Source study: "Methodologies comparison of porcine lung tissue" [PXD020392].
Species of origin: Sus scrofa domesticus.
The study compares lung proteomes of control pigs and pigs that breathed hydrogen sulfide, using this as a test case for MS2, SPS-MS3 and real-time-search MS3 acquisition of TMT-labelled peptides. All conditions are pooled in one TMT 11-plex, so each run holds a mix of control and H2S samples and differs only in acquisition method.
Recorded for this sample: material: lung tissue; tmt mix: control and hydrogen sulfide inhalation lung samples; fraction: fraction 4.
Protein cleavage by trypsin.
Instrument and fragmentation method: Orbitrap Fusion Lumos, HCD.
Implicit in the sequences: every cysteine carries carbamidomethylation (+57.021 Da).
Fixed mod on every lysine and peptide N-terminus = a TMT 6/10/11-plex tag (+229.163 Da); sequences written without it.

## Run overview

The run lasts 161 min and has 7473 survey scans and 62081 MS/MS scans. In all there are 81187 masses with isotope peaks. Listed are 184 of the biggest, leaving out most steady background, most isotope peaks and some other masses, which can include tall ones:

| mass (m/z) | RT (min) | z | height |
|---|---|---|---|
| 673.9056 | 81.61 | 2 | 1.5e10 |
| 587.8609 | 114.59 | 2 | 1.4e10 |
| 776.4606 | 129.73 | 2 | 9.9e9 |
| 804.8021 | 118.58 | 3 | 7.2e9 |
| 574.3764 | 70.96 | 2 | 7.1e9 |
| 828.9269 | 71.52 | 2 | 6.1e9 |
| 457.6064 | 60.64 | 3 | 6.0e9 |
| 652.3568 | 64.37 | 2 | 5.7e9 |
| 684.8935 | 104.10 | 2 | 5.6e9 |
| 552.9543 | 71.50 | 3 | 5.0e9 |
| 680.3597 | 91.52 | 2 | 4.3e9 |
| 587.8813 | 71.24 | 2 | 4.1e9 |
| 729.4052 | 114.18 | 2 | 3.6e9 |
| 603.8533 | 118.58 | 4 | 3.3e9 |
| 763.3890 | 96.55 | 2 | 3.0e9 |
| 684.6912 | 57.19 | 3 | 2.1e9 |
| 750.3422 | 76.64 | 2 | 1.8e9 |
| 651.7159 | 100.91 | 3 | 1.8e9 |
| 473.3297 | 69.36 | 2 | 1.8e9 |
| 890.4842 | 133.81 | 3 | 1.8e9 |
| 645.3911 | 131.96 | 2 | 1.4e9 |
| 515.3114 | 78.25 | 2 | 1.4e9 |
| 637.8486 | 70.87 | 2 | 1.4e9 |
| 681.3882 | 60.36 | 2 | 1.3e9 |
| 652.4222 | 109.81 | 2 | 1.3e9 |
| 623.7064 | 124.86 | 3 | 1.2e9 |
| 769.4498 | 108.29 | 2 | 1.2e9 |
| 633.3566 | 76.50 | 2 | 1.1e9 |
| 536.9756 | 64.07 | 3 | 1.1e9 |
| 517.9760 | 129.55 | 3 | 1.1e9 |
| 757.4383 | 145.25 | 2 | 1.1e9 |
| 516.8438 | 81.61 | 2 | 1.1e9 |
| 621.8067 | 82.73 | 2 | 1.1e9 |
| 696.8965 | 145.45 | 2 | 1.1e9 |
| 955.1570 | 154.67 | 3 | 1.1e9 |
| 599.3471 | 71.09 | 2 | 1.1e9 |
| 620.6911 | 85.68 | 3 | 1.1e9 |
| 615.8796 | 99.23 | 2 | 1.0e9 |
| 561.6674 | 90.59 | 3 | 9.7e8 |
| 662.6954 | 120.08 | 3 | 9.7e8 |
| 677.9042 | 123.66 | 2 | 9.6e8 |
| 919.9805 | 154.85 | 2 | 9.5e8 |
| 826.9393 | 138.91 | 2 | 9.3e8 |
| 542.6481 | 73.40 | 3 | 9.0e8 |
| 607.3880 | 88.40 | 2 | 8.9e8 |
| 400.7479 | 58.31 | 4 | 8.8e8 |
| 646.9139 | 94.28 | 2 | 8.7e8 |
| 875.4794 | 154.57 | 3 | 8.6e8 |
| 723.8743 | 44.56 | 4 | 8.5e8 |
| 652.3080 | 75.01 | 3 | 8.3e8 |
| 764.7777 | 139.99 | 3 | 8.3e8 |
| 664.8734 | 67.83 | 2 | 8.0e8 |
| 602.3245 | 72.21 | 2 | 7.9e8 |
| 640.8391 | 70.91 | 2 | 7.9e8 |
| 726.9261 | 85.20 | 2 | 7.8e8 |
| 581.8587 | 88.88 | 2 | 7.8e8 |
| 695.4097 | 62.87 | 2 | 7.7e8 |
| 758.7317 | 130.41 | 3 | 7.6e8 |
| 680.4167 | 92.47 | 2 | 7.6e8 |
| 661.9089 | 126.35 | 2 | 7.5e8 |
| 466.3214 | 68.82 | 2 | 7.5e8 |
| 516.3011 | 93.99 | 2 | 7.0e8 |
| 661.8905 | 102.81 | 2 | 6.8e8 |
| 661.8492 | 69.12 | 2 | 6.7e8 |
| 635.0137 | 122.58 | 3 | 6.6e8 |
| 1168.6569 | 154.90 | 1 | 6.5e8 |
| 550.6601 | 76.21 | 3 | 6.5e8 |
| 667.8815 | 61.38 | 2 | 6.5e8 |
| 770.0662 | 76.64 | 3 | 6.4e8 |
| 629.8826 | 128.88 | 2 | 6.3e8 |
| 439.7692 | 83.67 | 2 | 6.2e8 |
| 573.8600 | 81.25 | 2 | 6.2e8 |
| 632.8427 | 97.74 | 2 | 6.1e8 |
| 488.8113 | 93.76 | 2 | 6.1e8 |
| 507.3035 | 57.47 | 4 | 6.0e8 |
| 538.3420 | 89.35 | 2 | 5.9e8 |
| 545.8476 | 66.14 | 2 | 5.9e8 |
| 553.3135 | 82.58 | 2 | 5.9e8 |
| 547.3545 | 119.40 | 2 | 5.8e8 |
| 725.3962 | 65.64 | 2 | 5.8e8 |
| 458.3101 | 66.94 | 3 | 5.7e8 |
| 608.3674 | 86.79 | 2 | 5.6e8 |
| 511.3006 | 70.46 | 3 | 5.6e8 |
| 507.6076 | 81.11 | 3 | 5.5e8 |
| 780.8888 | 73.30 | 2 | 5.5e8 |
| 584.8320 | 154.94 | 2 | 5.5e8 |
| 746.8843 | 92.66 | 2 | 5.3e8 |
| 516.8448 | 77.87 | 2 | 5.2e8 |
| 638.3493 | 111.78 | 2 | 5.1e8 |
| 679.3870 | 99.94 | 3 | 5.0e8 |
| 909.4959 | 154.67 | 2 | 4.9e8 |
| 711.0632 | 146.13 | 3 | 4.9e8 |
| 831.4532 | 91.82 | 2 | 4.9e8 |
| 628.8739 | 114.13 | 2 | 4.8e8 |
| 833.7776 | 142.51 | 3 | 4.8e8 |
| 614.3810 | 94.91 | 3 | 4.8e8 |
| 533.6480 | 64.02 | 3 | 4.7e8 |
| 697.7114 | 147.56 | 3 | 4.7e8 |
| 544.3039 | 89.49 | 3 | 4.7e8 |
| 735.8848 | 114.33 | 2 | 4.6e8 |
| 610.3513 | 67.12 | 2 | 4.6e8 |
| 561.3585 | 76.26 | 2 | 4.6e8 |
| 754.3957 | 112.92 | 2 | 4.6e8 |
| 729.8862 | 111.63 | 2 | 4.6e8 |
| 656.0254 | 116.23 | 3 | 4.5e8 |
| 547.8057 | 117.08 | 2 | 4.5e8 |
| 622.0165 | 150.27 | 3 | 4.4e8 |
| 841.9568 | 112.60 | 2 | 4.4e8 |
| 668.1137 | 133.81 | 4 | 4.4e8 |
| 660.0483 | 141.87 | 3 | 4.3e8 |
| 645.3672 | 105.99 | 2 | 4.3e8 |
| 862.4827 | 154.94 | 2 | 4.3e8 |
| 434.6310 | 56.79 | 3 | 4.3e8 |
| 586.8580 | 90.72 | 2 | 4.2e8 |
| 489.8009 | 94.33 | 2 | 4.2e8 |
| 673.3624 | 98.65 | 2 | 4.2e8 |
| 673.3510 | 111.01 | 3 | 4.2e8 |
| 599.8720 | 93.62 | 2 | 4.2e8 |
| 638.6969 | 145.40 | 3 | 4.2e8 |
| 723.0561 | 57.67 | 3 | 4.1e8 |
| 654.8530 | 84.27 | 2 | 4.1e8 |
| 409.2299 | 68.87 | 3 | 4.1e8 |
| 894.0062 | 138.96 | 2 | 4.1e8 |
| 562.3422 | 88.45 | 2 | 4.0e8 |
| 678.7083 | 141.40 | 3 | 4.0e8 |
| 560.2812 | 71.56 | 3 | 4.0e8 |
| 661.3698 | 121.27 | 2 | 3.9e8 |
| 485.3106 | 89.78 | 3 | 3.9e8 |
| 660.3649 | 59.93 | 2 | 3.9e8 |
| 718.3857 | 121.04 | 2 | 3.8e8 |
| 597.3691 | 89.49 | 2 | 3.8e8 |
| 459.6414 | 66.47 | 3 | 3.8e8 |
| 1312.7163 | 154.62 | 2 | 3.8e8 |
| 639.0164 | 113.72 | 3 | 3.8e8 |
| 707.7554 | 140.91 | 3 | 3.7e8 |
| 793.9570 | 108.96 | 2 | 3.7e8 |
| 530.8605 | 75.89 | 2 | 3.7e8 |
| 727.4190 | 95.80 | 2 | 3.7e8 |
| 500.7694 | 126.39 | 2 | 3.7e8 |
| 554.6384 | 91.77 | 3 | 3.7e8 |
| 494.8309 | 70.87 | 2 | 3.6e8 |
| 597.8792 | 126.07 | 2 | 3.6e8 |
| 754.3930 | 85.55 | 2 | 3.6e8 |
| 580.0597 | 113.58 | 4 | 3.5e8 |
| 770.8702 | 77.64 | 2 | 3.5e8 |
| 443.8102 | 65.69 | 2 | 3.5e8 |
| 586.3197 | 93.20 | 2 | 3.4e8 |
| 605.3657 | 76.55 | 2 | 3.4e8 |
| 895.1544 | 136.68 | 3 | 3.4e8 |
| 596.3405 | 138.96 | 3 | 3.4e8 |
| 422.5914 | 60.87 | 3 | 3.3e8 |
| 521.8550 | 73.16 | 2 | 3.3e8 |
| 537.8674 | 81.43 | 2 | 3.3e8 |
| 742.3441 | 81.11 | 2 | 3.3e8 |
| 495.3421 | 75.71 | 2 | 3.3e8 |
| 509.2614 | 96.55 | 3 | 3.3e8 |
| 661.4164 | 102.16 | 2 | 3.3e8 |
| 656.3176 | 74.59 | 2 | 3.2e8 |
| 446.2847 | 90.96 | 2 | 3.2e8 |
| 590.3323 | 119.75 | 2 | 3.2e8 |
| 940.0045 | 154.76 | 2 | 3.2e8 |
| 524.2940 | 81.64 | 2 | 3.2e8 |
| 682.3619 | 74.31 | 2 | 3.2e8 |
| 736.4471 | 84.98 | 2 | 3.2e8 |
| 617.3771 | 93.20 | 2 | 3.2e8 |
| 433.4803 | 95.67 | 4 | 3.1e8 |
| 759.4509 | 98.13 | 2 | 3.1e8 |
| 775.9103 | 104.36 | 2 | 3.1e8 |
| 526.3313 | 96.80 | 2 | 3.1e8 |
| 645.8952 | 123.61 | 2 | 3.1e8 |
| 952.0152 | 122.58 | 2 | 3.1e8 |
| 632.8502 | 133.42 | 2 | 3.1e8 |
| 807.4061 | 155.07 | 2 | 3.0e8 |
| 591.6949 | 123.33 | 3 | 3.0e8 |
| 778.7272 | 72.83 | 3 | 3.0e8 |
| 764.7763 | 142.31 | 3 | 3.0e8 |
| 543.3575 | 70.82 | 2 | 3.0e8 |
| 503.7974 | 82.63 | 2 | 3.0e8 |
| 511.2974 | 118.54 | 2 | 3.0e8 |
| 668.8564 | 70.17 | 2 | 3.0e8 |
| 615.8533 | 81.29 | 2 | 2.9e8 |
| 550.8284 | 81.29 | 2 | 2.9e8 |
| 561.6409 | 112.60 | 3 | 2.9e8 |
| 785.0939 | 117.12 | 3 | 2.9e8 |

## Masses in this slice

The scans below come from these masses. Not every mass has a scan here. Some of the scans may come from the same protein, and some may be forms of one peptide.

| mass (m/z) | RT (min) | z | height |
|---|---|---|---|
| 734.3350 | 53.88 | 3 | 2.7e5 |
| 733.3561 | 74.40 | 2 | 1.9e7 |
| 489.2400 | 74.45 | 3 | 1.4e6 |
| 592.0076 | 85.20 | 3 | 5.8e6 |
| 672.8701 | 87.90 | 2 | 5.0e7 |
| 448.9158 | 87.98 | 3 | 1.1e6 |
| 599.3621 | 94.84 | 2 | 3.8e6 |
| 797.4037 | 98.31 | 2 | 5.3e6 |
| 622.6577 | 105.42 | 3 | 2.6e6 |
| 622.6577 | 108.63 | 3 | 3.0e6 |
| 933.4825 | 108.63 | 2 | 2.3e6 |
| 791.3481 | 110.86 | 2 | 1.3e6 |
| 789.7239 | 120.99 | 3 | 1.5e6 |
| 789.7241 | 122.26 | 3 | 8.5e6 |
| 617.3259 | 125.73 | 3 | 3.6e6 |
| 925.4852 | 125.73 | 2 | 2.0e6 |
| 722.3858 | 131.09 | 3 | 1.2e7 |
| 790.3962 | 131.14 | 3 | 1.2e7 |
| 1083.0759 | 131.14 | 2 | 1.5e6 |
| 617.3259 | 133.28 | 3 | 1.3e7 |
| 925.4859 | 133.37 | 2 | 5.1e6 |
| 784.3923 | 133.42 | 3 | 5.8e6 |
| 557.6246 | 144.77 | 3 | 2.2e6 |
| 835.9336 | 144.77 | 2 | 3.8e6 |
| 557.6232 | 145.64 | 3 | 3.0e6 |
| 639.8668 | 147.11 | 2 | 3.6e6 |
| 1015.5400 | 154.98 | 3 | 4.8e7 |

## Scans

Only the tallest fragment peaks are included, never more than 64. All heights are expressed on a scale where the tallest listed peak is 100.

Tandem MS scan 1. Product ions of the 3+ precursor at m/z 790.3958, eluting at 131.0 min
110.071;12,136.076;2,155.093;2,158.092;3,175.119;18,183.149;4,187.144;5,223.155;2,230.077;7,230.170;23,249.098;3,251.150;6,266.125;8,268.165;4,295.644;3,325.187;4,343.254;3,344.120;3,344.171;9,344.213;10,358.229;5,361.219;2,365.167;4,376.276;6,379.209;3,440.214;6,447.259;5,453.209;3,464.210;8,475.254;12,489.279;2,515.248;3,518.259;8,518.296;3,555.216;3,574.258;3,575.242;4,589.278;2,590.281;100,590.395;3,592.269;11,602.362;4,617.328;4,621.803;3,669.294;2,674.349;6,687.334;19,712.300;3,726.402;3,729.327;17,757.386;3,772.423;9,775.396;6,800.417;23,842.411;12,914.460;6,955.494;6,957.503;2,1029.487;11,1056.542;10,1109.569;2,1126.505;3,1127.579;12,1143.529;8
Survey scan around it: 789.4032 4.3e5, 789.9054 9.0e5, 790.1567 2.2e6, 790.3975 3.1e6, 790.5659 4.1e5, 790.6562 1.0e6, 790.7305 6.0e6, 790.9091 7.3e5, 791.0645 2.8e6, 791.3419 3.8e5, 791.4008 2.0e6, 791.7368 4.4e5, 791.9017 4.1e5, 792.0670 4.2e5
Leading candidate: NMDPLNDNVATLLHQSSDR (near certain, 99%)
Source protein: Myosin-10 (A0A480HB69)
Ions assigned:
110.07,H immonium
158.09,y1-NH3
175.12,y1
223.16,internal LH-CO
230.08,internal ND
230.17,whole tag
251.15,internal LH
266.13,internal HQ
325.19,internal PLN
344.12,internal NDN
344.21,b1
365.17,y6(2+)
379.21,internal LHQ
440.21,internal DPLN
447.26,a2
464.21,y4
475.25,b2
574.26,y5-H2O
575.24,y5-NH3
590.28,b3
592.27,y5
687.33,b4
712.30,y6-NH3
729.33,y6
772.42,a5
800.42,b5
842.41,y7
914.46,b6
955.49,y8
1029.49,b7
1056.54,y9
1109.57,y10-H2O
1126.51,b8-NH3
1127.58,y10
1143.53,b8
Probably mixed in: QCVGTVTLNPSIHSLDISCNEIQSVR [z=4] - y3 361.22, y4 489.28, b2 518.26, y5 602.36, b3 617.33, b4 674.35, b5 775.40

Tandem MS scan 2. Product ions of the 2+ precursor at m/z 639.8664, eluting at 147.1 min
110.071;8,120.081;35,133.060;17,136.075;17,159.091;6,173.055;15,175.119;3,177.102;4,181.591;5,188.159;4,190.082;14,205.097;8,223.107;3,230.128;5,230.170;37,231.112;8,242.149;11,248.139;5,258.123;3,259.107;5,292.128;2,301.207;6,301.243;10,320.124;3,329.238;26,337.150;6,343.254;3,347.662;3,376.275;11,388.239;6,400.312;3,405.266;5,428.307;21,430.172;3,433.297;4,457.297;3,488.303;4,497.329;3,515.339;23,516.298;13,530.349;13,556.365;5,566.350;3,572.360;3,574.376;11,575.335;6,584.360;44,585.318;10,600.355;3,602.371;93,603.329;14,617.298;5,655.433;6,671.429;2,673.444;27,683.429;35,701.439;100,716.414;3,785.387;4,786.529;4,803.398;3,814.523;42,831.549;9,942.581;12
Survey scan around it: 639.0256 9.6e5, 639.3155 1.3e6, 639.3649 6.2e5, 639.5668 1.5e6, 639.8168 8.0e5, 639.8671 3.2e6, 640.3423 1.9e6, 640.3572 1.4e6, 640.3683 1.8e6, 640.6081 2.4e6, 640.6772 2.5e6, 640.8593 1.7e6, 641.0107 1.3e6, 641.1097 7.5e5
Leading candidate: VVSSVLQFGN (near certain, 99%)
Source protein: a variant or close relative of Myosin-10 (A0A480HB69)
Ions assigned:
120.08,F immonium
133.06,y1
173.06,y2-NH3
177.10,internal FG-CO
190.08,y2
205.10,internal FG
230.17,whole tag
242.15,internal LQ
301.24,a1
320.12,y3-NH3
329.24,b1
337.15,y3
400.31,a2
428.31,b2
497.33,b3-H2O
515.34,b3
574.38,a4
584.36,b4-H2O
602.37,b4
673.44,a5
683.43,b5-H2O
701.44,b5
786.53,a6
814.52,b6
942.58,b7

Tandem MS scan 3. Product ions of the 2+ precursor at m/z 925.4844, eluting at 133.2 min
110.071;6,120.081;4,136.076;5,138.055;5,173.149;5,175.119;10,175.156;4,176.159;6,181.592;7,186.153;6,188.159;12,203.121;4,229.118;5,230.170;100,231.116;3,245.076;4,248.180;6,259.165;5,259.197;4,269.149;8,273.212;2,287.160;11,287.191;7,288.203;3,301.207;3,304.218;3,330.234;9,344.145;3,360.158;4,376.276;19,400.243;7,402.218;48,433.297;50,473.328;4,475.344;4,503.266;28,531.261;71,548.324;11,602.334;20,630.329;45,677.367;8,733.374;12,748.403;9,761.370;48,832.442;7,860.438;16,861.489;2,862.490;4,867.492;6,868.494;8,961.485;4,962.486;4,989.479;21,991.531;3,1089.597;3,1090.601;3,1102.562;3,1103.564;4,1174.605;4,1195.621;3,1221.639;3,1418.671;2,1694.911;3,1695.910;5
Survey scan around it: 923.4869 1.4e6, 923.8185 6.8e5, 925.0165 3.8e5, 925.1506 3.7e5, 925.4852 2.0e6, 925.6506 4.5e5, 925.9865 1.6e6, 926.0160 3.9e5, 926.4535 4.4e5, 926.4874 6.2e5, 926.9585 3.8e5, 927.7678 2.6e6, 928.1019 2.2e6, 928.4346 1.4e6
Leading candidate: GDEVMVELAEN[+0.9840]GK (near certain, 99%)
Source protein: a variant or close relative of Myosin-10 (A0A480HB69)
Ions assigned:
203.12,internal VM-CO
229.12,internal EV
230.17,whole tag
231.12,internal VM
245.08,internal DE
259.20,a1
287.19,b1
344.15,internal DEV
360.16,internal EVM
376.28,y1
402.22,b2
433.30,y2
503.27,a3
531.26,b3
548.32,y3
602.33,a4
630.33,b4
677.37,y4
733.37,a5
748.40,y5
761.37,b5
832.44,a6
860.44,b6
861.49,y6
961.49,a7
962.49,a7 13C
989.48,b7
1089.60,y8
1090.60,y8 13C
1102.56,b8
1103.56,b8 13C

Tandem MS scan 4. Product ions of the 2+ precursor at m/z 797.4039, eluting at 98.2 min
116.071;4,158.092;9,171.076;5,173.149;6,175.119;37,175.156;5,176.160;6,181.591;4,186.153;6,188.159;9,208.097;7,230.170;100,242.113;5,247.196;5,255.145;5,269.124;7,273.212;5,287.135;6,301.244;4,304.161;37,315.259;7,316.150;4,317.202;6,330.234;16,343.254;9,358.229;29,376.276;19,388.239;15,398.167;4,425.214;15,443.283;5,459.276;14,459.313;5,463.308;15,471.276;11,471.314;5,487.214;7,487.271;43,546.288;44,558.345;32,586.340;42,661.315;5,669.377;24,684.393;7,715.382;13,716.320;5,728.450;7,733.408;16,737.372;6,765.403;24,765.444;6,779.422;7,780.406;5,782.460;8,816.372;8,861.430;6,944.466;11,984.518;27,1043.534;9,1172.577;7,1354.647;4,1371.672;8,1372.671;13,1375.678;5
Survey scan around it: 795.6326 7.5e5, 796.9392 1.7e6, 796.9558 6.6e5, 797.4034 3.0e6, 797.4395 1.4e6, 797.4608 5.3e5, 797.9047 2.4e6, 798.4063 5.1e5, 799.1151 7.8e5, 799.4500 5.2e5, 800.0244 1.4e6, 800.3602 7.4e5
Leading candidate: QEVM[+15.9949]ISDLEER (near certain, 99%)
Source protein: Myosin-10 (A0A480HB69)
Ions assigned:
158.09,y1-NH3
175.12,y1
230.17,whole tag
287.14,y2-NH3
304.16,y2
316.15,internal ISD
330.23,a1
358.23,b1
459.28,a2
487.27,b2
546.29,y4
558.35,a3
586.34,b3
661.32,y5
669.38,b4-CH4SO
765.40,parent-CH4SO(2+)
782.46,b5-CH4SO
861.43,y7
944.47,y8-CH4SO
984.52,b7-CH4SO
1043.53,y9-CH4SO
1172.58,y10-CH4SO

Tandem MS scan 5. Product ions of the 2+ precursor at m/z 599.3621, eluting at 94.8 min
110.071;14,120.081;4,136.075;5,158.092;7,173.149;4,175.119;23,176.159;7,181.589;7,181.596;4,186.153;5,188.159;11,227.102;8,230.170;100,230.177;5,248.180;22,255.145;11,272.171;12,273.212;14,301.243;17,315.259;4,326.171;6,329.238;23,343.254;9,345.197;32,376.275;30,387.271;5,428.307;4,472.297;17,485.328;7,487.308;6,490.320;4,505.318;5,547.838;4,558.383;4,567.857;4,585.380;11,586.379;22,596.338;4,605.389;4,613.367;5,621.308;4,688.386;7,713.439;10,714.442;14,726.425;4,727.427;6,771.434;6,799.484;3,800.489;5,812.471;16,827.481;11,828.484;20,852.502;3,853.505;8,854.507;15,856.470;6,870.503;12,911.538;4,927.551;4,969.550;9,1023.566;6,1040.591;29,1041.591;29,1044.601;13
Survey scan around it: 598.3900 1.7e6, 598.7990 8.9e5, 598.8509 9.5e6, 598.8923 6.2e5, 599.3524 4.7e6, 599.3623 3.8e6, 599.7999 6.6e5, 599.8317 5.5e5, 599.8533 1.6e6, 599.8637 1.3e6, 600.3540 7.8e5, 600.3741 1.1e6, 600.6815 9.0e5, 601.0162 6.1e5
Leading candidate: LELQNVPR (near certain, 99%)
Source protein: tRNA (uracil-5-)-methyltransferase homolog A (TRMT2A, A0A8D0XPJ9)
Ions assigned:
158.09,y1-NH3
175.12,y1
230.17,whole tag
255.15,y2-NH3
272.17,y2
315.26,a1
343.25,b1
472.30,b2
585.38,b3
713.44,b4
726.43,y6
799.48,a5
827.48,b5

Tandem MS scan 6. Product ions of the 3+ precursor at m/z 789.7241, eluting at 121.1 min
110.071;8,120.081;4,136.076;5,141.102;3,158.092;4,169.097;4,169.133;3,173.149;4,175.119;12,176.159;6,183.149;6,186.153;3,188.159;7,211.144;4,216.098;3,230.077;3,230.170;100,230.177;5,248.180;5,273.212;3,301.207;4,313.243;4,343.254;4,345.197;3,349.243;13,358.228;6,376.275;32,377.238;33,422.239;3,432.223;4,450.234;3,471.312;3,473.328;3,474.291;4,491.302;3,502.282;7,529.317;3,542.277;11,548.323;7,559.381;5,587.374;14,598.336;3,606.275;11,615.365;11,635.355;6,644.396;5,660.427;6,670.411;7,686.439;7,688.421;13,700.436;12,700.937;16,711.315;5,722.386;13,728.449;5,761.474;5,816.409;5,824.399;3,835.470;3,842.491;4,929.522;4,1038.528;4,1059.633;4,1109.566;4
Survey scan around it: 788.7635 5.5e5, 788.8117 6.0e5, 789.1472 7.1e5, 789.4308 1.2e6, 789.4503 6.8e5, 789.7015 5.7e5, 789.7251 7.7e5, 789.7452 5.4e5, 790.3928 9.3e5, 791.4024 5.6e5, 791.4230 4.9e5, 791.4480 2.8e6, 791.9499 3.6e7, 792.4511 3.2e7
Leading candidate: NM[+15.9949]DPLNDNVATLLHQSS[-18.0106]DR (long shot, 15%) or NM[+15.9949]DPLNDNVATLLHQS[-18.0106]SDR (long shot, 15%) or NM[+15.9949]DPLNDNVATLLHQSSD[-18.0106]R (long shot, 5%) or anything else (likely, 65%)
Source protein: Myosin-10 (A0A480HB69), if the peptide is right
Ions assigned, taking the likeliest candidate:
110.07,H immonium
158.09,y1-NH3
175.12,y1
230.17,whole tag
542.28,b3-CH4SO
606.28,b3
711.32,y6
816.41,b5
824.40,y7
1038.53,y9
1109.57,y10

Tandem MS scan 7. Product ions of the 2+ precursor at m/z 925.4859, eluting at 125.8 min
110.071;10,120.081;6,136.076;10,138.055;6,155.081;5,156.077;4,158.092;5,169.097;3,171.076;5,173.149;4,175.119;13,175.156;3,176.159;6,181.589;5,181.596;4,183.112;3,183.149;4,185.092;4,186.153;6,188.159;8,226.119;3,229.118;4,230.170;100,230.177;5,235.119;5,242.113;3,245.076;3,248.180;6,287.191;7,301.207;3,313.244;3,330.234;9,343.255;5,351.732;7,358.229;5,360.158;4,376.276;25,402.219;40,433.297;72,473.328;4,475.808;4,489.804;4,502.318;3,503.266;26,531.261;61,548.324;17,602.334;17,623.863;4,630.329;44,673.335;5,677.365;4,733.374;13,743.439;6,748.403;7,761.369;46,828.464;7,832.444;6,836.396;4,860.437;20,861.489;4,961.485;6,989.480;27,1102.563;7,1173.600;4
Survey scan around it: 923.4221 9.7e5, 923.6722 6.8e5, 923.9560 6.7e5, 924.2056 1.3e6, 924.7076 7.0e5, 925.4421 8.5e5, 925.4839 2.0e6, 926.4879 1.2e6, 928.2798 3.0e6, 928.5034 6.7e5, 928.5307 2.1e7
The same precursor as scan 3, but 7 min earlier. Recurring here: scan 3's b7, b8, y1, y2, y3, y4, y5 and y6.
Leading candidate: GDEVMVELAEN[+0.9840]GK (near certain, 99%)
Source protein: a variant or close relative of Myosin-10 (A0A480HB69)
Ions assigned:
229.12,internal EV
230.17,whole tag
245.08,internal DE
287.19,b1
360.16,internal EVM
376.28,y1
402.22,b2
433.30,y2
503.27,a3
531.26,b3
548.32,y3
602.33,a4
630.33,b4
677.37,y4
733.37,a5
748.40,y5
761.37,b5
832.44,a6
860.44,b6
861.49,y6
961.49,a7
989.48,b7
1102.56,b8
1173.60,b9

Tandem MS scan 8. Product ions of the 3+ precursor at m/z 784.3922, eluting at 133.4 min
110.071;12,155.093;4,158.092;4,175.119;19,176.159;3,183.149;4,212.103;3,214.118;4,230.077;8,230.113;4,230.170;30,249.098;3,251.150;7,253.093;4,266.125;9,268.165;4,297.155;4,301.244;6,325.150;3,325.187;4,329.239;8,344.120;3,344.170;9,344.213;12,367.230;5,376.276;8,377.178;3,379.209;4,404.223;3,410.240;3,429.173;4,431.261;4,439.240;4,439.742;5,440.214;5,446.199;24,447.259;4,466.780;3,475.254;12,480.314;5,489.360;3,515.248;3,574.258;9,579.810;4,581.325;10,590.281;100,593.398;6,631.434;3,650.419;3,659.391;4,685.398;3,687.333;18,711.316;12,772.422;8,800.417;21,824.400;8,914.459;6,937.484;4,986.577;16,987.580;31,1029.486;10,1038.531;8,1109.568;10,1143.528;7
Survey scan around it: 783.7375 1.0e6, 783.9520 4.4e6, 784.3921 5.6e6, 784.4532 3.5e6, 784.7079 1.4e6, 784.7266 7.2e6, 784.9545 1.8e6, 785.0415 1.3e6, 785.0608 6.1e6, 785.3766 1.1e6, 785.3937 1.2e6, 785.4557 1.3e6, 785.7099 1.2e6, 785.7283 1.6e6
Against scan 1, this peptide measures about 18.01 Da lighter. Shared peaks include scan 1's b2, b3, b4, b5, b6, b7, b8 and y1. Shifted by that mass: that scan's y4 to 446.20, y5 to 574.26, y6 to 711.32, y7 to 824.40, y8 to 937.48.
Leading candidate: NMDPLNDNVATLLHQS[-18.0106]SDR (likely, 75%) or NMDPLNDNVATLLHQSS[-18.0106]DR (long shot, 10%) or anything else (long shot, 15%)
Source protein: Myosin-10 (A0A480HB69)
Ions assigned, taking the likeliest candidate:
110.07,H immonium
158.09,y1-NH3
175.12,y1
214.12,internal NV
230.08,internal ND
230.17,whole tag
251.15,internal LH
266.13,internal HQ
325.19,internal PLN
344.12,internal NDN
344.21,b1
377.18,y3
379.21,internal LHQ
429.17,y4-NH3
440.21,internal DPLN
446.20,y4
447.26,a2
475.25,b2
574.26,y5
590.28,b3
687.33,b4
711.32,y6
772.42,a5
800.42,b5
824.40,y7
914.46,b6
937.48,y8
1029.49,b7
1038.53,y9
1109.57,y10
1143.53,b8

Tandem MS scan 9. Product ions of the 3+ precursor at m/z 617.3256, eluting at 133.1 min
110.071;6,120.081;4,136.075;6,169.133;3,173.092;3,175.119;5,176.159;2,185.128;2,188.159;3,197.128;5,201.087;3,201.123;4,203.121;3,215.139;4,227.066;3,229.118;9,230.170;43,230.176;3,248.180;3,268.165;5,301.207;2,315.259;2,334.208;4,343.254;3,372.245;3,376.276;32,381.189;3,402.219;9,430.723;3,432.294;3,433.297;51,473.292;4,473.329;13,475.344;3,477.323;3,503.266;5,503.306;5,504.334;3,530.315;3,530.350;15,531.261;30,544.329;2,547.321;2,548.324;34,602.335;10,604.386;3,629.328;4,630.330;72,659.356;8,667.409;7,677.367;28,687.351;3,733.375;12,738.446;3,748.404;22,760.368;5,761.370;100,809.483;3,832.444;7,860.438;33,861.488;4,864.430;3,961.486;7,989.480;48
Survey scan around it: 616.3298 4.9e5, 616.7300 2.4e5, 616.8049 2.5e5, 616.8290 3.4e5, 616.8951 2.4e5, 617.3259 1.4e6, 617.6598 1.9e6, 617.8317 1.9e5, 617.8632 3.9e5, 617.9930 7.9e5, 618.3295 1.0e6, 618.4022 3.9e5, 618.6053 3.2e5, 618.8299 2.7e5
The same neutral mass as scan 3, at another charge and at about the same time. The peaks in common include that scan's b6, b7, y1, y2, y3, y4, y5 and y6.
Leading candidate: GDEVMVELAEN[+0.9840]GK (near certain, 99%)
Source protein: a variant or close relative of Myosin-10 (A0A480HB69)
Ions assigned:
173.09,internal AE-CO
185.13,internal LA
201.09,internal AE
201.12,internal EV-CO
229.12,internal EV
230.17,whole tag
376.28,y1
402.22,b2
433.30,y2
503.27,a3
530.32,y3-H2O
531.26,b3
548.32,y3
602.34,a4
630.33,b4
659.36,y4-H2O
677.37,y4
733.38,a5
748.40,y5
761.37,b5
832.44,a6
860.44,b6
861.49,y6
961.49,a7
989.48,b7

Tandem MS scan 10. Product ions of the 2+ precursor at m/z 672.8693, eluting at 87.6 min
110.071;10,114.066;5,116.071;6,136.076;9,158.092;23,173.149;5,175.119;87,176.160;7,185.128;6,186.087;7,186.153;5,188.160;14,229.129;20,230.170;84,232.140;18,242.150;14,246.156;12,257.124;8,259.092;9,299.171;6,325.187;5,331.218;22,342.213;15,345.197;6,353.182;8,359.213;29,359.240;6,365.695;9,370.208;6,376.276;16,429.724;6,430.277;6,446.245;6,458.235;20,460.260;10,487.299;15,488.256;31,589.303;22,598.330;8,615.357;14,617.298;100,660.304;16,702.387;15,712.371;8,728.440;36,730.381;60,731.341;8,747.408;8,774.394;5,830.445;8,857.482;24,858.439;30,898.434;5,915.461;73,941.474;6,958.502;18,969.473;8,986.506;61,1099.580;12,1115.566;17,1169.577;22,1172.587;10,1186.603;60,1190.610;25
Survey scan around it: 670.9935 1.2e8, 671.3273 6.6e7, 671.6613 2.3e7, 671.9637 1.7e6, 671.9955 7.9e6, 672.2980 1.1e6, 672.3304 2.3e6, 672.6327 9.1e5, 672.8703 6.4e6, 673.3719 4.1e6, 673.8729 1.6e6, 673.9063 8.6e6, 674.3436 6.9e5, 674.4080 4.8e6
Leading candidate: EEELQGALAR (near certain, 99%)
Source protein: Myosin-10 (A0A480HB69)
Ions assigned:
158.09,y1-NH3
175.12,y1
185.13,internal AL
186.09,internal QG
229.13,y2-NH3
230.17,whole tag
242.15,internal LQ
246.16,y2
257.12,internal QGA
259.09,internal EE
299.17,internal LQG
331.22,a1
342.21,y3-NH3
359.21,b1
359.24,y3
370.21,internal LQGA
430.28,y4
460.26,a2
487.30,y5
488.26,b2
589.30,a3
598.33,y6-NH3
615.36,y6
617.30,b3
702.39,a4
712.37,b4-H2O
728.44,y7
730.38,b4
830.45,a5
857.48,y8
858.44,b5
898.43,b6-NH3
915.46,b6
958.50,a7
969.47,b7-NH3
986.51,b7
1099.58,b8

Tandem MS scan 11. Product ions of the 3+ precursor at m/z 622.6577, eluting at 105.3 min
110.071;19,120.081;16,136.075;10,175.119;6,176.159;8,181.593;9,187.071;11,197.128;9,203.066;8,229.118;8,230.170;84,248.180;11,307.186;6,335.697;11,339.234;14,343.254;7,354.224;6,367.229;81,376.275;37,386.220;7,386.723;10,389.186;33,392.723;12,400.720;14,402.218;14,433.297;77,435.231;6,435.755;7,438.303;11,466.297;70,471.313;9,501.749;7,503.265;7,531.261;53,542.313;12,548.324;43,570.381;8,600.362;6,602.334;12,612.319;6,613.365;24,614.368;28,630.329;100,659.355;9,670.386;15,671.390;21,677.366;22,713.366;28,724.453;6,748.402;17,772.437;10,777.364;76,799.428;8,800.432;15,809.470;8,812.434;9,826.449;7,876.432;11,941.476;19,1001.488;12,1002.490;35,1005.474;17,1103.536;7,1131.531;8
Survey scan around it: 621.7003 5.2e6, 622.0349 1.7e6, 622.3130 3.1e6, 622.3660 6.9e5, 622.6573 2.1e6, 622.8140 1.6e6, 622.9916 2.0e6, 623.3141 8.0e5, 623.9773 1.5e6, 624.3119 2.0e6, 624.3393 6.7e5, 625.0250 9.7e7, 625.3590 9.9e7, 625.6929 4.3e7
Against scan 7, the neutral mass is about 15.99 Da heavier. Recurring here: that scan's b2, b3, b4, y1, y2, y3, y4 and y5. Moved by the same mass: scan 7's b5 to 777.36, b6 to 876.43, b7 to 1005.47.
Leading candidate: GDEVM[+15.9949]VELAEN[+0.9840]GK (near certain, 99%)
Source protein: a variant or close relative of Myosin-10 (A0A480HB69)
Ions assigned:
230.17,whole tag
376.28,y1
402.22,b2
433.30,y2
503.27,a3
531.26,b3
548.32,y3
602.33,a4
612.32,b4-H2O
630.33,b4
659.36,y4-H2O
677.37,y4
713.37,b5-CH4SO
748.40,y5
777.36,b5
812.43,b6-CH4SO
876.43,b6
941.48,b7-CH4SO
1005.47,b7

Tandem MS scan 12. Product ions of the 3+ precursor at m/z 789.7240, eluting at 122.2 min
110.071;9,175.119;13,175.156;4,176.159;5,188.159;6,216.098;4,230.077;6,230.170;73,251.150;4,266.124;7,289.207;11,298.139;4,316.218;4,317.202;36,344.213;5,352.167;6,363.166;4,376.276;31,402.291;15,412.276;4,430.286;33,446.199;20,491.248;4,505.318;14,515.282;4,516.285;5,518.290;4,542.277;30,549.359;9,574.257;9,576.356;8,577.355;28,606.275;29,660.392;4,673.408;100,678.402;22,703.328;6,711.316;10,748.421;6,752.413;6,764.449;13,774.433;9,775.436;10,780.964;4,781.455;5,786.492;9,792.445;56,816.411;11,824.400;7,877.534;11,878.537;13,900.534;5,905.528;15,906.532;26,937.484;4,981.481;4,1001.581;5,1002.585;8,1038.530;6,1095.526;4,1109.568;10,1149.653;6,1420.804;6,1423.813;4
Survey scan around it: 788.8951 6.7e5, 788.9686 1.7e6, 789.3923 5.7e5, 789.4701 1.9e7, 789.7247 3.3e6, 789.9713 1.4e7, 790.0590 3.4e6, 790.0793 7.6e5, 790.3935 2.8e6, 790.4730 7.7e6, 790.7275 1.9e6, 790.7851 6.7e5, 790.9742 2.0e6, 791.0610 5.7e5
Leading candidate: NM[+15.9949]DPLNDNVATLLHQS[-18.0106]SDR (long shot, 35%) or NM[+15.9949]DPLNDNVATLLHQSS[-18.0106]DR (long shot, 35%) or NM[+15.9949]DPLNDNVATLLHQSSD[-18.0106]R (long shot, 20%)
Source protein: Myosin-10 (A0A480HB69)
Ions assigned, taking the likeliest candidate:
110.07,H immonium
175.12,y1
230.17,whole tag
316.22,a1
344.21,b1
446.20,y4
491.25,b2
542.28,b3-CH4SO
574.26,y5
606.28,b3
703.33,b4
711.32,y6
752.41,b5-CH4SO
816.41,b5
824.40,y7
937.48,y8
981.48,b7-CH4SO
1038.53,y9
1095.53,b8-CH4SO
1109.57,y10

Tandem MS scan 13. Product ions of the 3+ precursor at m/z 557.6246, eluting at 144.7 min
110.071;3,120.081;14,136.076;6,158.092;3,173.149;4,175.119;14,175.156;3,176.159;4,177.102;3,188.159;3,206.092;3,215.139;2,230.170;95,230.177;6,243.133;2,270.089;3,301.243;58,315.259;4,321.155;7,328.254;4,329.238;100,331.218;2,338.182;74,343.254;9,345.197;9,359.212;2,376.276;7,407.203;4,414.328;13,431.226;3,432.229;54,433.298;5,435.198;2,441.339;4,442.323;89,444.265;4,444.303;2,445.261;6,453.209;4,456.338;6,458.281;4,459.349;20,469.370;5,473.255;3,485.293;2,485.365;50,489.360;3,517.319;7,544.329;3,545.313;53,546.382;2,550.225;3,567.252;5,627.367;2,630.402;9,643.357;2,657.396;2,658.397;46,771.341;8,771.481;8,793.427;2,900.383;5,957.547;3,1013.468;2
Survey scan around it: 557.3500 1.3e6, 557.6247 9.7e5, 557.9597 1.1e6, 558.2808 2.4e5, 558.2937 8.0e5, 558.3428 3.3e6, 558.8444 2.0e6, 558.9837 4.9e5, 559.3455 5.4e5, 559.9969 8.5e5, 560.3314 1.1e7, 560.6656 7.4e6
Leading candidate: SDLLLEGFNN[+0.9840]YR (near certain, 98%)
Source protein: a variant or close relative of Myosin-10 (A0A480HB69)
Ions assigned:
120.08,F immonium
136.08,Y immonium
158.09,y1-NH3
175.12,y1
230.17,whole tag
321.16,y2-NH3
338.18,y2
432.23,b2
435.20,y3-H2O
453.21,y3
517.32,a3
545.31,b3
550.23,y4-NH3
567.25,y4
630.40,a4
658.40,b4
771.34,y6
771.48,b5
900.38,y7
957.55,b7
1013.47,y8

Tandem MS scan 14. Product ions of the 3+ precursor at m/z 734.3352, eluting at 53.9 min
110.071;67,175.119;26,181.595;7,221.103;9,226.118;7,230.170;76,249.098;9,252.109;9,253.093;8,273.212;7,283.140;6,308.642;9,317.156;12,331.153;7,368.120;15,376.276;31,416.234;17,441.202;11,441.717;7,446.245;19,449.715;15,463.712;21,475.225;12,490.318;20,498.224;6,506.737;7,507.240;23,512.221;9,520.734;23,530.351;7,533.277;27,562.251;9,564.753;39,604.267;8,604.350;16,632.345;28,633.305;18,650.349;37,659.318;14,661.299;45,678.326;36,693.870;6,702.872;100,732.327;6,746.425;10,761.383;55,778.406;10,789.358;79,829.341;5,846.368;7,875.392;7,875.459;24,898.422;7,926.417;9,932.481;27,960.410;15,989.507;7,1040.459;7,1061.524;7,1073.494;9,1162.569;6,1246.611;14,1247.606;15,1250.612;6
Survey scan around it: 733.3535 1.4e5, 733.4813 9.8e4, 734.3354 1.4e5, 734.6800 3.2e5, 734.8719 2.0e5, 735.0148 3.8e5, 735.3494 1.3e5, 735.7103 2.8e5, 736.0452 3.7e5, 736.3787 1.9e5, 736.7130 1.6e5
Leading candidate: TDSVEHDDINNQEANDR (near certain, 99%)
Source protein: Calcyphosine 2 (CAPS2, F1SH16)
Ions assigned:
110.07,H immonium
175.12,y1
230.17,whole tag
368.12,internal HDD
446.25,b2
475.23,y4
507.24,b7(2+)
533.28,b3
564.75,b8(2+)
604.27,y5
604.35,a4
632.35,b4
732.33,y6
761.38,b5
829.34,y7-NH3
846.37,y7
960.41,y8
1073.49,y9

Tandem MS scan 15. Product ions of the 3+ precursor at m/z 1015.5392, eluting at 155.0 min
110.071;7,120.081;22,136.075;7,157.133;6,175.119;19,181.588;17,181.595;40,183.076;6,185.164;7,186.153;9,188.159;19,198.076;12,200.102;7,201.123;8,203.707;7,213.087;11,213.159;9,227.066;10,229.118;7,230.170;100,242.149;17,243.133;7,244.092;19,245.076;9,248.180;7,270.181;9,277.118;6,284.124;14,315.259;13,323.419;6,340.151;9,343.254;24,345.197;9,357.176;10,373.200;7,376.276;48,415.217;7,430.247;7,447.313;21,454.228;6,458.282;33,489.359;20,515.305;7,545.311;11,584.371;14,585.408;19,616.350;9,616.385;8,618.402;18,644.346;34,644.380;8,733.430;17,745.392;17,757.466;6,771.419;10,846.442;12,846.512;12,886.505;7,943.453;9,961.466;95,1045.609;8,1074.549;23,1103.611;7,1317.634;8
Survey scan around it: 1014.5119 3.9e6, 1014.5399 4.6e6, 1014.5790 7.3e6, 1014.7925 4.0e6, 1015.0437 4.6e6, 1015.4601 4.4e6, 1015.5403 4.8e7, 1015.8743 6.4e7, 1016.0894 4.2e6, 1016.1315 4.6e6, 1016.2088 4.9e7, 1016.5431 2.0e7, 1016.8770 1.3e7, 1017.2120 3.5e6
Leading candidate: LDGETTDLQDQIAELQAQIDELK (near certain, 99%)
Source protein: Myosin-10 (A0A480HB69)
Ions assigned:
200.10,internal QA
201.12,internal DL-CO
227.07,internal DE-H2O
229.12,internal DL
230.17,whole tag
242.15,internal LQ
243.13,internal EL
244.09,internal QD
245.08,internal DE
315.26,a1
343.25,b1
357.18,internal DLQ
376.28,y1
458.28,b2
489.36,y2
515.31,b3
616.35,a4
618.40,y3
644.35,b4
733.43,y4
745.39,b5
846.44,b6
846.51,y5
943.45,b7-H2O
961.47,b7
1045.61,y7
1074.55,b8
1317.63,b10

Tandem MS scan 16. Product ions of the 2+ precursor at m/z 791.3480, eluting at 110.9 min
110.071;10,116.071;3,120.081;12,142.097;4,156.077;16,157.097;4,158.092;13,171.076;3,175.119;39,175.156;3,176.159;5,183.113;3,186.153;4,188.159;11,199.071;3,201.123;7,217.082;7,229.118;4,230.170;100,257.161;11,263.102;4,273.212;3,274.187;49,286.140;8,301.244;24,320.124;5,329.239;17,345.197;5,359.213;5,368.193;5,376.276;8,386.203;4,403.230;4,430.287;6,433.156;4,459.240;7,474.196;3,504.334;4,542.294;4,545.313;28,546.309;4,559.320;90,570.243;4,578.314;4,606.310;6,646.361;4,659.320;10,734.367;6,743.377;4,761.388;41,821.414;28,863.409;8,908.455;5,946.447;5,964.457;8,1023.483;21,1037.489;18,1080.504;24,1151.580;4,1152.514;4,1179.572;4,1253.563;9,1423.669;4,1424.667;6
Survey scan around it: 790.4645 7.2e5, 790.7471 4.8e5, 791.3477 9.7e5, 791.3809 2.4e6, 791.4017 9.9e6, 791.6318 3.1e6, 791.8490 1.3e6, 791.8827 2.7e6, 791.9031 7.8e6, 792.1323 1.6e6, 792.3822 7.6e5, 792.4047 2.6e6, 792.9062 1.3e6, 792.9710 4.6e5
Leading candidate: DNFQETMEAMH (very likely, 85%) or anything else (long shot, 15%)
Source protein: a variant or close relative of Myosin-10 (A0A480HB69)
Ions assigned:
110.07,H immonium
120.08,F immonium
156.08,y1
230.17,whole tag
345.20,b1
459.24,b2
578.31,a3
606.31,b3
734.37,b4
863.41,b5
946.45,b6-H2O
964.46,b6

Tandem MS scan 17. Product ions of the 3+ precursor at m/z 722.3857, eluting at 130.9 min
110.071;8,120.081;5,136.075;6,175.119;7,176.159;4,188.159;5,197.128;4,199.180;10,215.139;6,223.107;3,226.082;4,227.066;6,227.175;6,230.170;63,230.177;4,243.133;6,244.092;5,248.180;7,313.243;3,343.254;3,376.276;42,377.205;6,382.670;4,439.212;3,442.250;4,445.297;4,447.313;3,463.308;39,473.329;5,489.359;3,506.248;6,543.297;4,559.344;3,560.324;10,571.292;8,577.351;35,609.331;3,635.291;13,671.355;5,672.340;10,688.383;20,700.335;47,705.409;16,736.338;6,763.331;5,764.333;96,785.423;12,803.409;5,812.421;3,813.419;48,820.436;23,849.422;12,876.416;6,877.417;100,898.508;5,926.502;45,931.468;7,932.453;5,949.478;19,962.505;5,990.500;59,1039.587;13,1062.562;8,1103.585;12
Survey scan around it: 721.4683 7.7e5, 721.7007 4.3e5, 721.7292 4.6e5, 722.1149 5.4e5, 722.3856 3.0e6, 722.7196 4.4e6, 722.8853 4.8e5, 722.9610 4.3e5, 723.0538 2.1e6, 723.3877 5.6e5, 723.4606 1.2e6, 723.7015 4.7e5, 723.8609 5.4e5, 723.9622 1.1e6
Leading candidate: M[+15.9949]EEEILLLEDQNSK (near certain, 99%)
Source protein: Myosin-10 (A0A480HB69)
Ions assigned:
199.18,internal IL-CO
215.14,internal EI-CO
227.18,internal IL
230.17,whole tag
243.13,internal EI
244.09,internal DQ
376.28,y1
377.21,b1
442.25,b2-CH4SO
445.30,y2-H2O
463.31,y2
506.25,b2
559.34,y3-H2O
560.32,y3-NH3
571.29,b3-CH4SO
577.35,y3
635.29,b3
688.38,y4-NH3
700.34,b4-CH4SO
705.41,y4
736.34,a4
764.33,b4
803.41,y5-NH3
813.42,b5-CH4SO
820.44,y5
849.42,a5
877.42,b5
926.50,b6-CH4SO
931.47,y6-H2O
932.45,y6-NH3
949.48,y6
962.51,a6
990.50,b6
1039.59,b7-CH4SO
1062.56,y7
1103.59,b7

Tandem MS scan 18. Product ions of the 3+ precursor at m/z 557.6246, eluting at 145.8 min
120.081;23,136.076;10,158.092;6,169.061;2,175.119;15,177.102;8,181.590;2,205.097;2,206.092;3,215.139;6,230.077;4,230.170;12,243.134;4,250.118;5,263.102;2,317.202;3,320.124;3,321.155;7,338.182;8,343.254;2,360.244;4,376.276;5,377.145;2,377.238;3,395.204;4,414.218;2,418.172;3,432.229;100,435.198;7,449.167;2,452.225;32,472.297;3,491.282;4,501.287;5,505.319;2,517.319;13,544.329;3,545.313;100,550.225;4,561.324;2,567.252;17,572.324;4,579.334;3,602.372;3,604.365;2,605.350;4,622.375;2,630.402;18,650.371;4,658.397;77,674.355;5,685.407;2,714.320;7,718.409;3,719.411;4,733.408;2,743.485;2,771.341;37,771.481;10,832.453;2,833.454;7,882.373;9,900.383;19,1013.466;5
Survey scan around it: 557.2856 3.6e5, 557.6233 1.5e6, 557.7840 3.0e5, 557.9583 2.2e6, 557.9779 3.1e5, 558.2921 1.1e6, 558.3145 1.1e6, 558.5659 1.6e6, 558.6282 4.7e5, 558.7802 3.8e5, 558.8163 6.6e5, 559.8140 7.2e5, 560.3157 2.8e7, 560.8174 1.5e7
The same precursor as scan 13. A modification may sit on another residue here, which would move the fragments between the two sites. Recurring here: that scan's b4, b5, y1, y2, y4, y6, y7 and y8.
Leading candidate: SDLLLEGFN[+0.9840]NYR (near certain, 99%)
Source protein: a variant or close relative of Myosin-10 (A0A480HB69)
Ions assigned:
120.08,F immonium
136.08,Y immonium
158.09,y1-NH3
175.12,y1
177.10,internal GF-CO
205.10,internal GF
215.14,internal LE-CO
230.08,internal N[+0.9840]N
230.17,whole tag
243.13,internal LE
263.10,internal FN[+0.9840]
317.20,b1
320.12,internal GFN[+0.9840]
321.16,y2-NH3
338.18,y2
377.15,internal FN[+0.9840]N
414.22,b2-H2O
432.23,b2
435.20,y3-NH3
449.17,internal EGFN[+0.9840]
452.23,y3
517.32,a3
545.31,b3
550.23,y4-NH3
567.25,y4
630.40,a4
658.40,b4
714.32,y5
743.49,a5
771.34,y6
771.48,b5
882.37,y7-H2O
900.38,y7
1013.47,y8

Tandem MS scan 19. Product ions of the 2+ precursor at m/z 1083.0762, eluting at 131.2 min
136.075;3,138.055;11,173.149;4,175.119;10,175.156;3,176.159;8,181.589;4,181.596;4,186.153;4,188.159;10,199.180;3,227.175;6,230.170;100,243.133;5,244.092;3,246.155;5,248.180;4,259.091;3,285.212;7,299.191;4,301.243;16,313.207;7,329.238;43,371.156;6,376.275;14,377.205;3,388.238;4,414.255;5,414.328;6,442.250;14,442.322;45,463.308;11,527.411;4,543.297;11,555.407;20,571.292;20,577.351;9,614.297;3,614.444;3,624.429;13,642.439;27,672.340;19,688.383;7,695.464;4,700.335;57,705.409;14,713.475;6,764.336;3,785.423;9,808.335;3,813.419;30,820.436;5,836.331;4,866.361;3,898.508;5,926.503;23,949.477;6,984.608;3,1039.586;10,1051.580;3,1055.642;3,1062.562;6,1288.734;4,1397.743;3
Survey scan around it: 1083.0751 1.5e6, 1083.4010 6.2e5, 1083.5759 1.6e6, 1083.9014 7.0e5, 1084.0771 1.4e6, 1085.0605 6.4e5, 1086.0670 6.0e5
Same neutral mass as scan 17, in a different charge state and at about the same time. Recurring here: that scan's b4, y1, y2, y3, y4, y5, y6 and y7.
Leading candidate: M[+15.9949]EEEILLLEDQNSK (very likely, 90%)
Source protein: Myosin-10 (A0A480HB69)
Ions assigned:
230.17,whole tag
376.28,y1
377.21,b1
442.25,b2-CH4SO
463.31,y2
571.29,b3-CH4SO
577.35,y3
688.38,y4-NH3
700.34,b4-CH4SO
705.41,y4
764.34,b4
813.42,b5-CH4SO
820.44,y5
926.50,b6-CH4SO
949.48,y6
1039.59,b7-CH4SO
1062.56,y7
1288.73,y9

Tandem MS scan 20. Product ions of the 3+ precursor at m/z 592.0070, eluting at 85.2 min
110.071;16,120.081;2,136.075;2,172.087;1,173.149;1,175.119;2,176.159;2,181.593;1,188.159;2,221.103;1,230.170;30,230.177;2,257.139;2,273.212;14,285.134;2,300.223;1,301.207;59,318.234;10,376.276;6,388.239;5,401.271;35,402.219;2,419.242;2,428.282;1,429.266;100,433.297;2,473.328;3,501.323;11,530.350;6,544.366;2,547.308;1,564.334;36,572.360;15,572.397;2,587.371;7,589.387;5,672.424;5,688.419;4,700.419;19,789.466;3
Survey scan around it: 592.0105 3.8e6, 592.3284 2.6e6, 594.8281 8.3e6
Leading candidate: ASLAQHFTTGPGK with an M+1 precursor (near certain, 99%)
Source protein: tRNA (uracil-5-)-methyltransferase homolog A (TRMT2A, A0A8D0XPJ9)
Ions assigned:
110.07,H immonium
120.08,F immonium
230.17,whole tag
257.14,internal HF-CO
273.21,a1
285.13,internal HF
301.21,b1
376.28,y1
388.24,b2
419.24,b6(2+)
433.30,y2
473.33,a3
501.32,b3
530.35,y3
544.37,a4
572.36,b4
587.37,y4
672.42,a5
688.42,y5
700.42,b5
789.47,y6

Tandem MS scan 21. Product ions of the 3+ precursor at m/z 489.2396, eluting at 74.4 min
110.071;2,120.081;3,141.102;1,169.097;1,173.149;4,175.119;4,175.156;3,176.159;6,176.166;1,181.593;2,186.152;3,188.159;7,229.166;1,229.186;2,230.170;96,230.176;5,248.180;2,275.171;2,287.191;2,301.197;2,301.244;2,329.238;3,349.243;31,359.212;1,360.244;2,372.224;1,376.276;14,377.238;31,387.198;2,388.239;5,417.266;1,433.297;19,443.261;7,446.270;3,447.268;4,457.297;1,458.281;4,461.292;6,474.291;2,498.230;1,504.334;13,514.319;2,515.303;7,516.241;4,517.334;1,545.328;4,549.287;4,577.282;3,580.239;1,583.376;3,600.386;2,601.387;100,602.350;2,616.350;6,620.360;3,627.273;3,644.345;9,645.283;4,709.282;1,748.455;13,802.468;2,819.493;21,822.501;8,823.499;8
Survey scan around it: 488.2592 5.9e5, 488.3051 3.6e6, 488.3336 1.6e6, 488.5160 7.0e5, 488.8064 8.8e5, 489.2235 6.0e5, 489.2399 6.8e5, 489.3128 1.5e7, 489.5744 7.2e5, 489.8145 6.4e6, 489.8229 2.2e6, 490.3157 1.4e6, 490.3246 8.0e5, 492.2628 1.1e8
Leading candidate: VEGELEEM[+15.9949]ER (very likely, 90%)
Source protein: Myosin-10 (A0A480HB69)
Ions assigned:
175.12,y1
230.17,whole tag
301.24,a1
329.24,b1
387.20,y3-CH4SO
458.28,b2
515.30,b3
516.24,y4-CH4SO
580.24,y4
616.35,a4
644.35,b4
645.28,y5-CH4SO
709.28,y5

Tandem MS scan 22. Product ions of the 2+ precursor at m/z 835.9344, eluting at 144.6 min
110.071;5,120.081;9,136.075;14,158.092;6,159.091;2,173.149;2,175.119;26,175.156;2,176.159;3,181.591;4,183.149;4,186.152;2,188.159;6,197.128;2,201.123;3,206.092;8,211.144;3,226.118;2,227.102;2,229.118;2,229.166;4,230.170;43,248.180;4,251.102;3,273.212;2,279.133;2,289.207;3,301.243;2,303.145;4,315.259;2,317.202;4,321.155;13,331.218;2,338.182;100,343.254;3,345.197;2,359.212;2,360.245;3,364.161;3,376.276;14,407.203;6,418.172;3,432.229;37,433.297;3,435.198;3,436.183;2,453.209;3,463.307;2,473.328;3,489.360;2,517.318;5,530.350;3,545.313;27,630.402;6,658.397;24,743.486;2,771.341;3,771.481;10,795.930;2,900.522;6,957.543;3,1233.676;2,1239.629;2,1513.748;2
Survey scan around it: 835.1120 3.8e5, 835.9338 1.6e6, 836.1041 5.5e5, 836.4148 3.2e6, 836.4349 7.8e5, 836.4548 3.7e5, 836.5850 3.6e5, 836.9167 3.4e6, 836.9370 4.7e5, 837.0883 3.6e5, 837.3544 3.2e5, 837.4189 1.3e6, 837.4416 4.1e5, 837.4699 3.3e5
The same neutral mass as scan 13, in a different charge state and at about the same time. The peaks in common include scan 13's b3, b4, b5, b7, y1, y2, y3 and y6.
Leading candidate: SDLLLEGFNN[+0.9840]YR (near certain, 99%)
Source protein: a variant or close relative of Myosin-10 (A0A480HB69)
Ions assigned:
120.08,F immonium
136.08,Y immonium
158.09,y1-NH3
175.12,y1
201.12,internal DL-CO
229.12,internal DL
230.17,whole tag
289.21,a1
317.20,b1
321.16,y2-NH3
338.18,y2
432.23,b2
435.20,y3-H2O
436.18,y3-NH3
453.21,y3
517.32,a3
545.31,b3
630.40,a4
658.40,b4
743.49,a5
771.34,y6
771.48,b5
900.52,b6
957.54,b7
1239.63,y10

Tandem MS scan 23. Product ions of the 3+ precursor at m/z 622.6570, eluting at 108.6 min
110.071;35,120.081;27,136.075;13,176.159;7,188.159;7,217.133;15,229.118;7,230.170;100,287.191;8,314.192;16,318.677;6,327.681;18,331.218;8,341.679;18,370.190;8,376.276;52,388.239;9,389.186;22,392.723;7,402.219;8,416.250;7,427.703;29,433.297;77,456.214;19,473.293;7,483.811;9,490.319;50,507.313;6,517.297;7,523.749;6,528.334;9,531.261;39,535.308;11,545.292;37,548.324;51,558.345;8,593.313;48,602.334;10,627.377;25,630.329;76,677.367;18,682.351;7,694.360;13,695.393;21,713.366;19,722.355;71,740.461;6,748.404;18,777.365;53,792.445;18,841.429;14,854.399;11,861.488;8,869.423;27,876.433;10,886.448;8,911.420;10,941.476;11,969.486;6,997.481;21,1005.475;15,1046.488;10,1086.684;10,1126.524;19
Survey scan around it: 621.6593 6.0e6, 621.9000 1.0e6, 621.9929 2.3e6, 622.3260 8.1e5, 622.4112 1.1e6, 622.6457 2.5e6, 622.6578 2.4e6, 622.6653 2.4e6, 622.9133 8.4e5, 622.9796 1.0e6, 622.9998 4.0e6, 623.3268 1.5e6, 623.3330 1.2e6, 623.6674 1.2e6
Same precursor as scan 11, but 3 min later. Shared peaks include scan 11's b5, b6, b7, y1, y2, y3, y4 and y5.
Leading candidate: GDEVM[+15.9949]VELAEN[+0.9840]GK (near certain, 99%)
Source protein: a variant or close relative of Myosin-10 (A0A480HB69)
Ions assigned:
230.17,whole tag
287.19,b1
376.28,y1
402.22,b2
433.30,y2
531.26,b3
548.32,y3
602.33,a4
630.33,b4
677.37,y4
713.37,b5-CH4SO
748.40,y5
777.37,b5
861.49,y6
876.43,b6
941.48,b7-CH4SO
1005.48,b7

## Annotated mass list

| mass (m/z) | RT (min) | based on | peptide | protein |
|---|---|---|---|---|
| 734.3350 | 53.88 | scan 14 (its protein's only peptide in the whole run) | TDSVEHDDINNQEANDR | CAPS2 (rests on one peptide) |
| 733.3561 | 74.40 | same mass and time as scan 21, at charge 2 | VEGELEEM[+15.9949]ER | Myosin-10 (A0A480HB69) |
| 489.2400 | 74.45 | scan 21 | VEGELEEM[+15.9949]ER | Myosin-10 (A0A480HB69) |
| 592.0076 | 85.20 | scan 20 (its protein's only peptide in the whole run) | ASLAQHFTTGPGK with an M+1 precursor | TRMT2A (rests on one peptide) |
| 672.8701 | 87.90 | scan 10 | EEELQGALAR | Myosin-10 (A0A480HB69) |
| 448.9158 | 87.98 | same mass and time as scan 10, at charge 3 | EEELQGALAR | Myosin-10 (A0A480HB69) |
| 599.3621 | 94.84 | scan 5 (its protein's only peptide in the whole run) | LELQNVPR | TRMT2A (rests on one peptide) |
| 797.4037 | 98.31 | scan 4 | QEVM[+15.9949]ISDLEER | Myosin-10 (A0A480HB69) |
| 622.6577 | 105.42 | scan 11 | GDEVM[+15.9949]VELAEN[+0.9840]GK | a variant or close relative of Myosin-10 (A0A480HB69) |
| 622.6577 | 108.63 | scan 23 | GDEVM[+15.9949]VELAEN[+0.9840]GK | a variant or close relative of Myosin-10 (A0A480HB69) |
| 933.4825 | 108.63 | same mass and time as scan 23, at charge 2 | GDEVM[+15.9949]VELAEN[+0.9840]GK | a variant or close relative of Myosin-10 (A0A480HB69) |
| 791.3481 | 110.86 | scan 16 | DNFQETMEAMH | a variant or close relative of Myosin-10 (A0A480HB69) |
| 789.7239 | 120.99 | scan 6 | NM[+15.9949]DPLNDNVATLLHQSS[-18.0106]DR (only a guess) | Myosin-10 (A0A480HB69), if the peptide is right |
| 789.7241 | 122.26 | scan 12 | NM[+15.9949]DPLNDNVATLLHQS[-18.0106]SDR (site uncertain) | Myosin-10 (A0A480HB69) |
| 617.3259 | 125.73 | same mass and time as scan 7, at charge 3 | GDEVMVELAEN[+0.9840]GK | a variant or close relative of Myosin-10 (A0A480HB69) |
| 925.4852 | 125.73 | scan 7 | GDEVMVELAEN[+0.9840]GK | a variant or close relative of Myosin-10 (A0A480HB69) |
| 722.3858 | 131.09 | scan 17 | M[+15.9949]EEEILLLEDQNSK | Myosin-10 (A0A480HB69) |
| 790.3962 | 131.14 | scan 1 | NMDPLNDNVATLLHQSSDR | Myosin-10 (A0A480HB69) |
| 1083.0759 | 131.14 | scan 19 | M[+15.9949]EEEILLLEDQNSK | Myosin-10 (A0A480HB69) |
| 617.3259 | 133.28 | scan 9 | GDEVMVELAEN[+0.9840]GK | a variant or close relative of Myosin-10 (A0A480HB69) |
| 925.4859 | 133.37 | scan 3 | GDEVMVELAEN[+0.9840]GK | a variant or close relative of Myosin-10 (A0A480HB69) |
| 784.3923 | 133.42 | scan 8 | NMDPLNDNVATLLHQS[-18.0106]SDR (site uncertain) | Myosin-10 (A0A480HB69) |
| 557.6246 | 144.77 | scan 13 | SDLLLEGFNN[+0.9840]YR | a variant or close relative of Myosin-10 (A0A480HB69) |
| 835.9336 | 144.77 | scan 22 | SDLLLEGFNN[+0.9840]YR | a variant or close relative of Myosin-10 (A0A480HB69) |
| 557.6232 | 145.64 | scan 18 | SDLLLEGFN[+0.9840]NYR | a variant or close relative of Myosin-10 (A0A480HB69) |
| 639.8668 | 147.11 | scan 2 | VVSSVLQFGN | a variant or close relative of Myosin-10 (A0A480HB69) |
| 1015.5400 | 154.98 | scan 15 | LDGETTDLQDQIAELQAQIDELK | Myosin-10 (A0A480HB69) |

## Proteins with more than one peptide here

- Scans 1, 2, 3, 4, 7, 8, 9, 10, 11, 12, 13, 15, 16, 17, 18, 19, 21, 22 and 23: 10 peptides of Myosin-10 (A0A480HB69) or of its close relatives. Scan 6 may belong here too.
- Scans 5 and 20: 2 peptides of tRNA (uracil-5-)-methyltransferase homolog A (TRMT2A, A0A8D0XPJ9). These scans cover residues 68-75 and 343-355 of its 621 residues.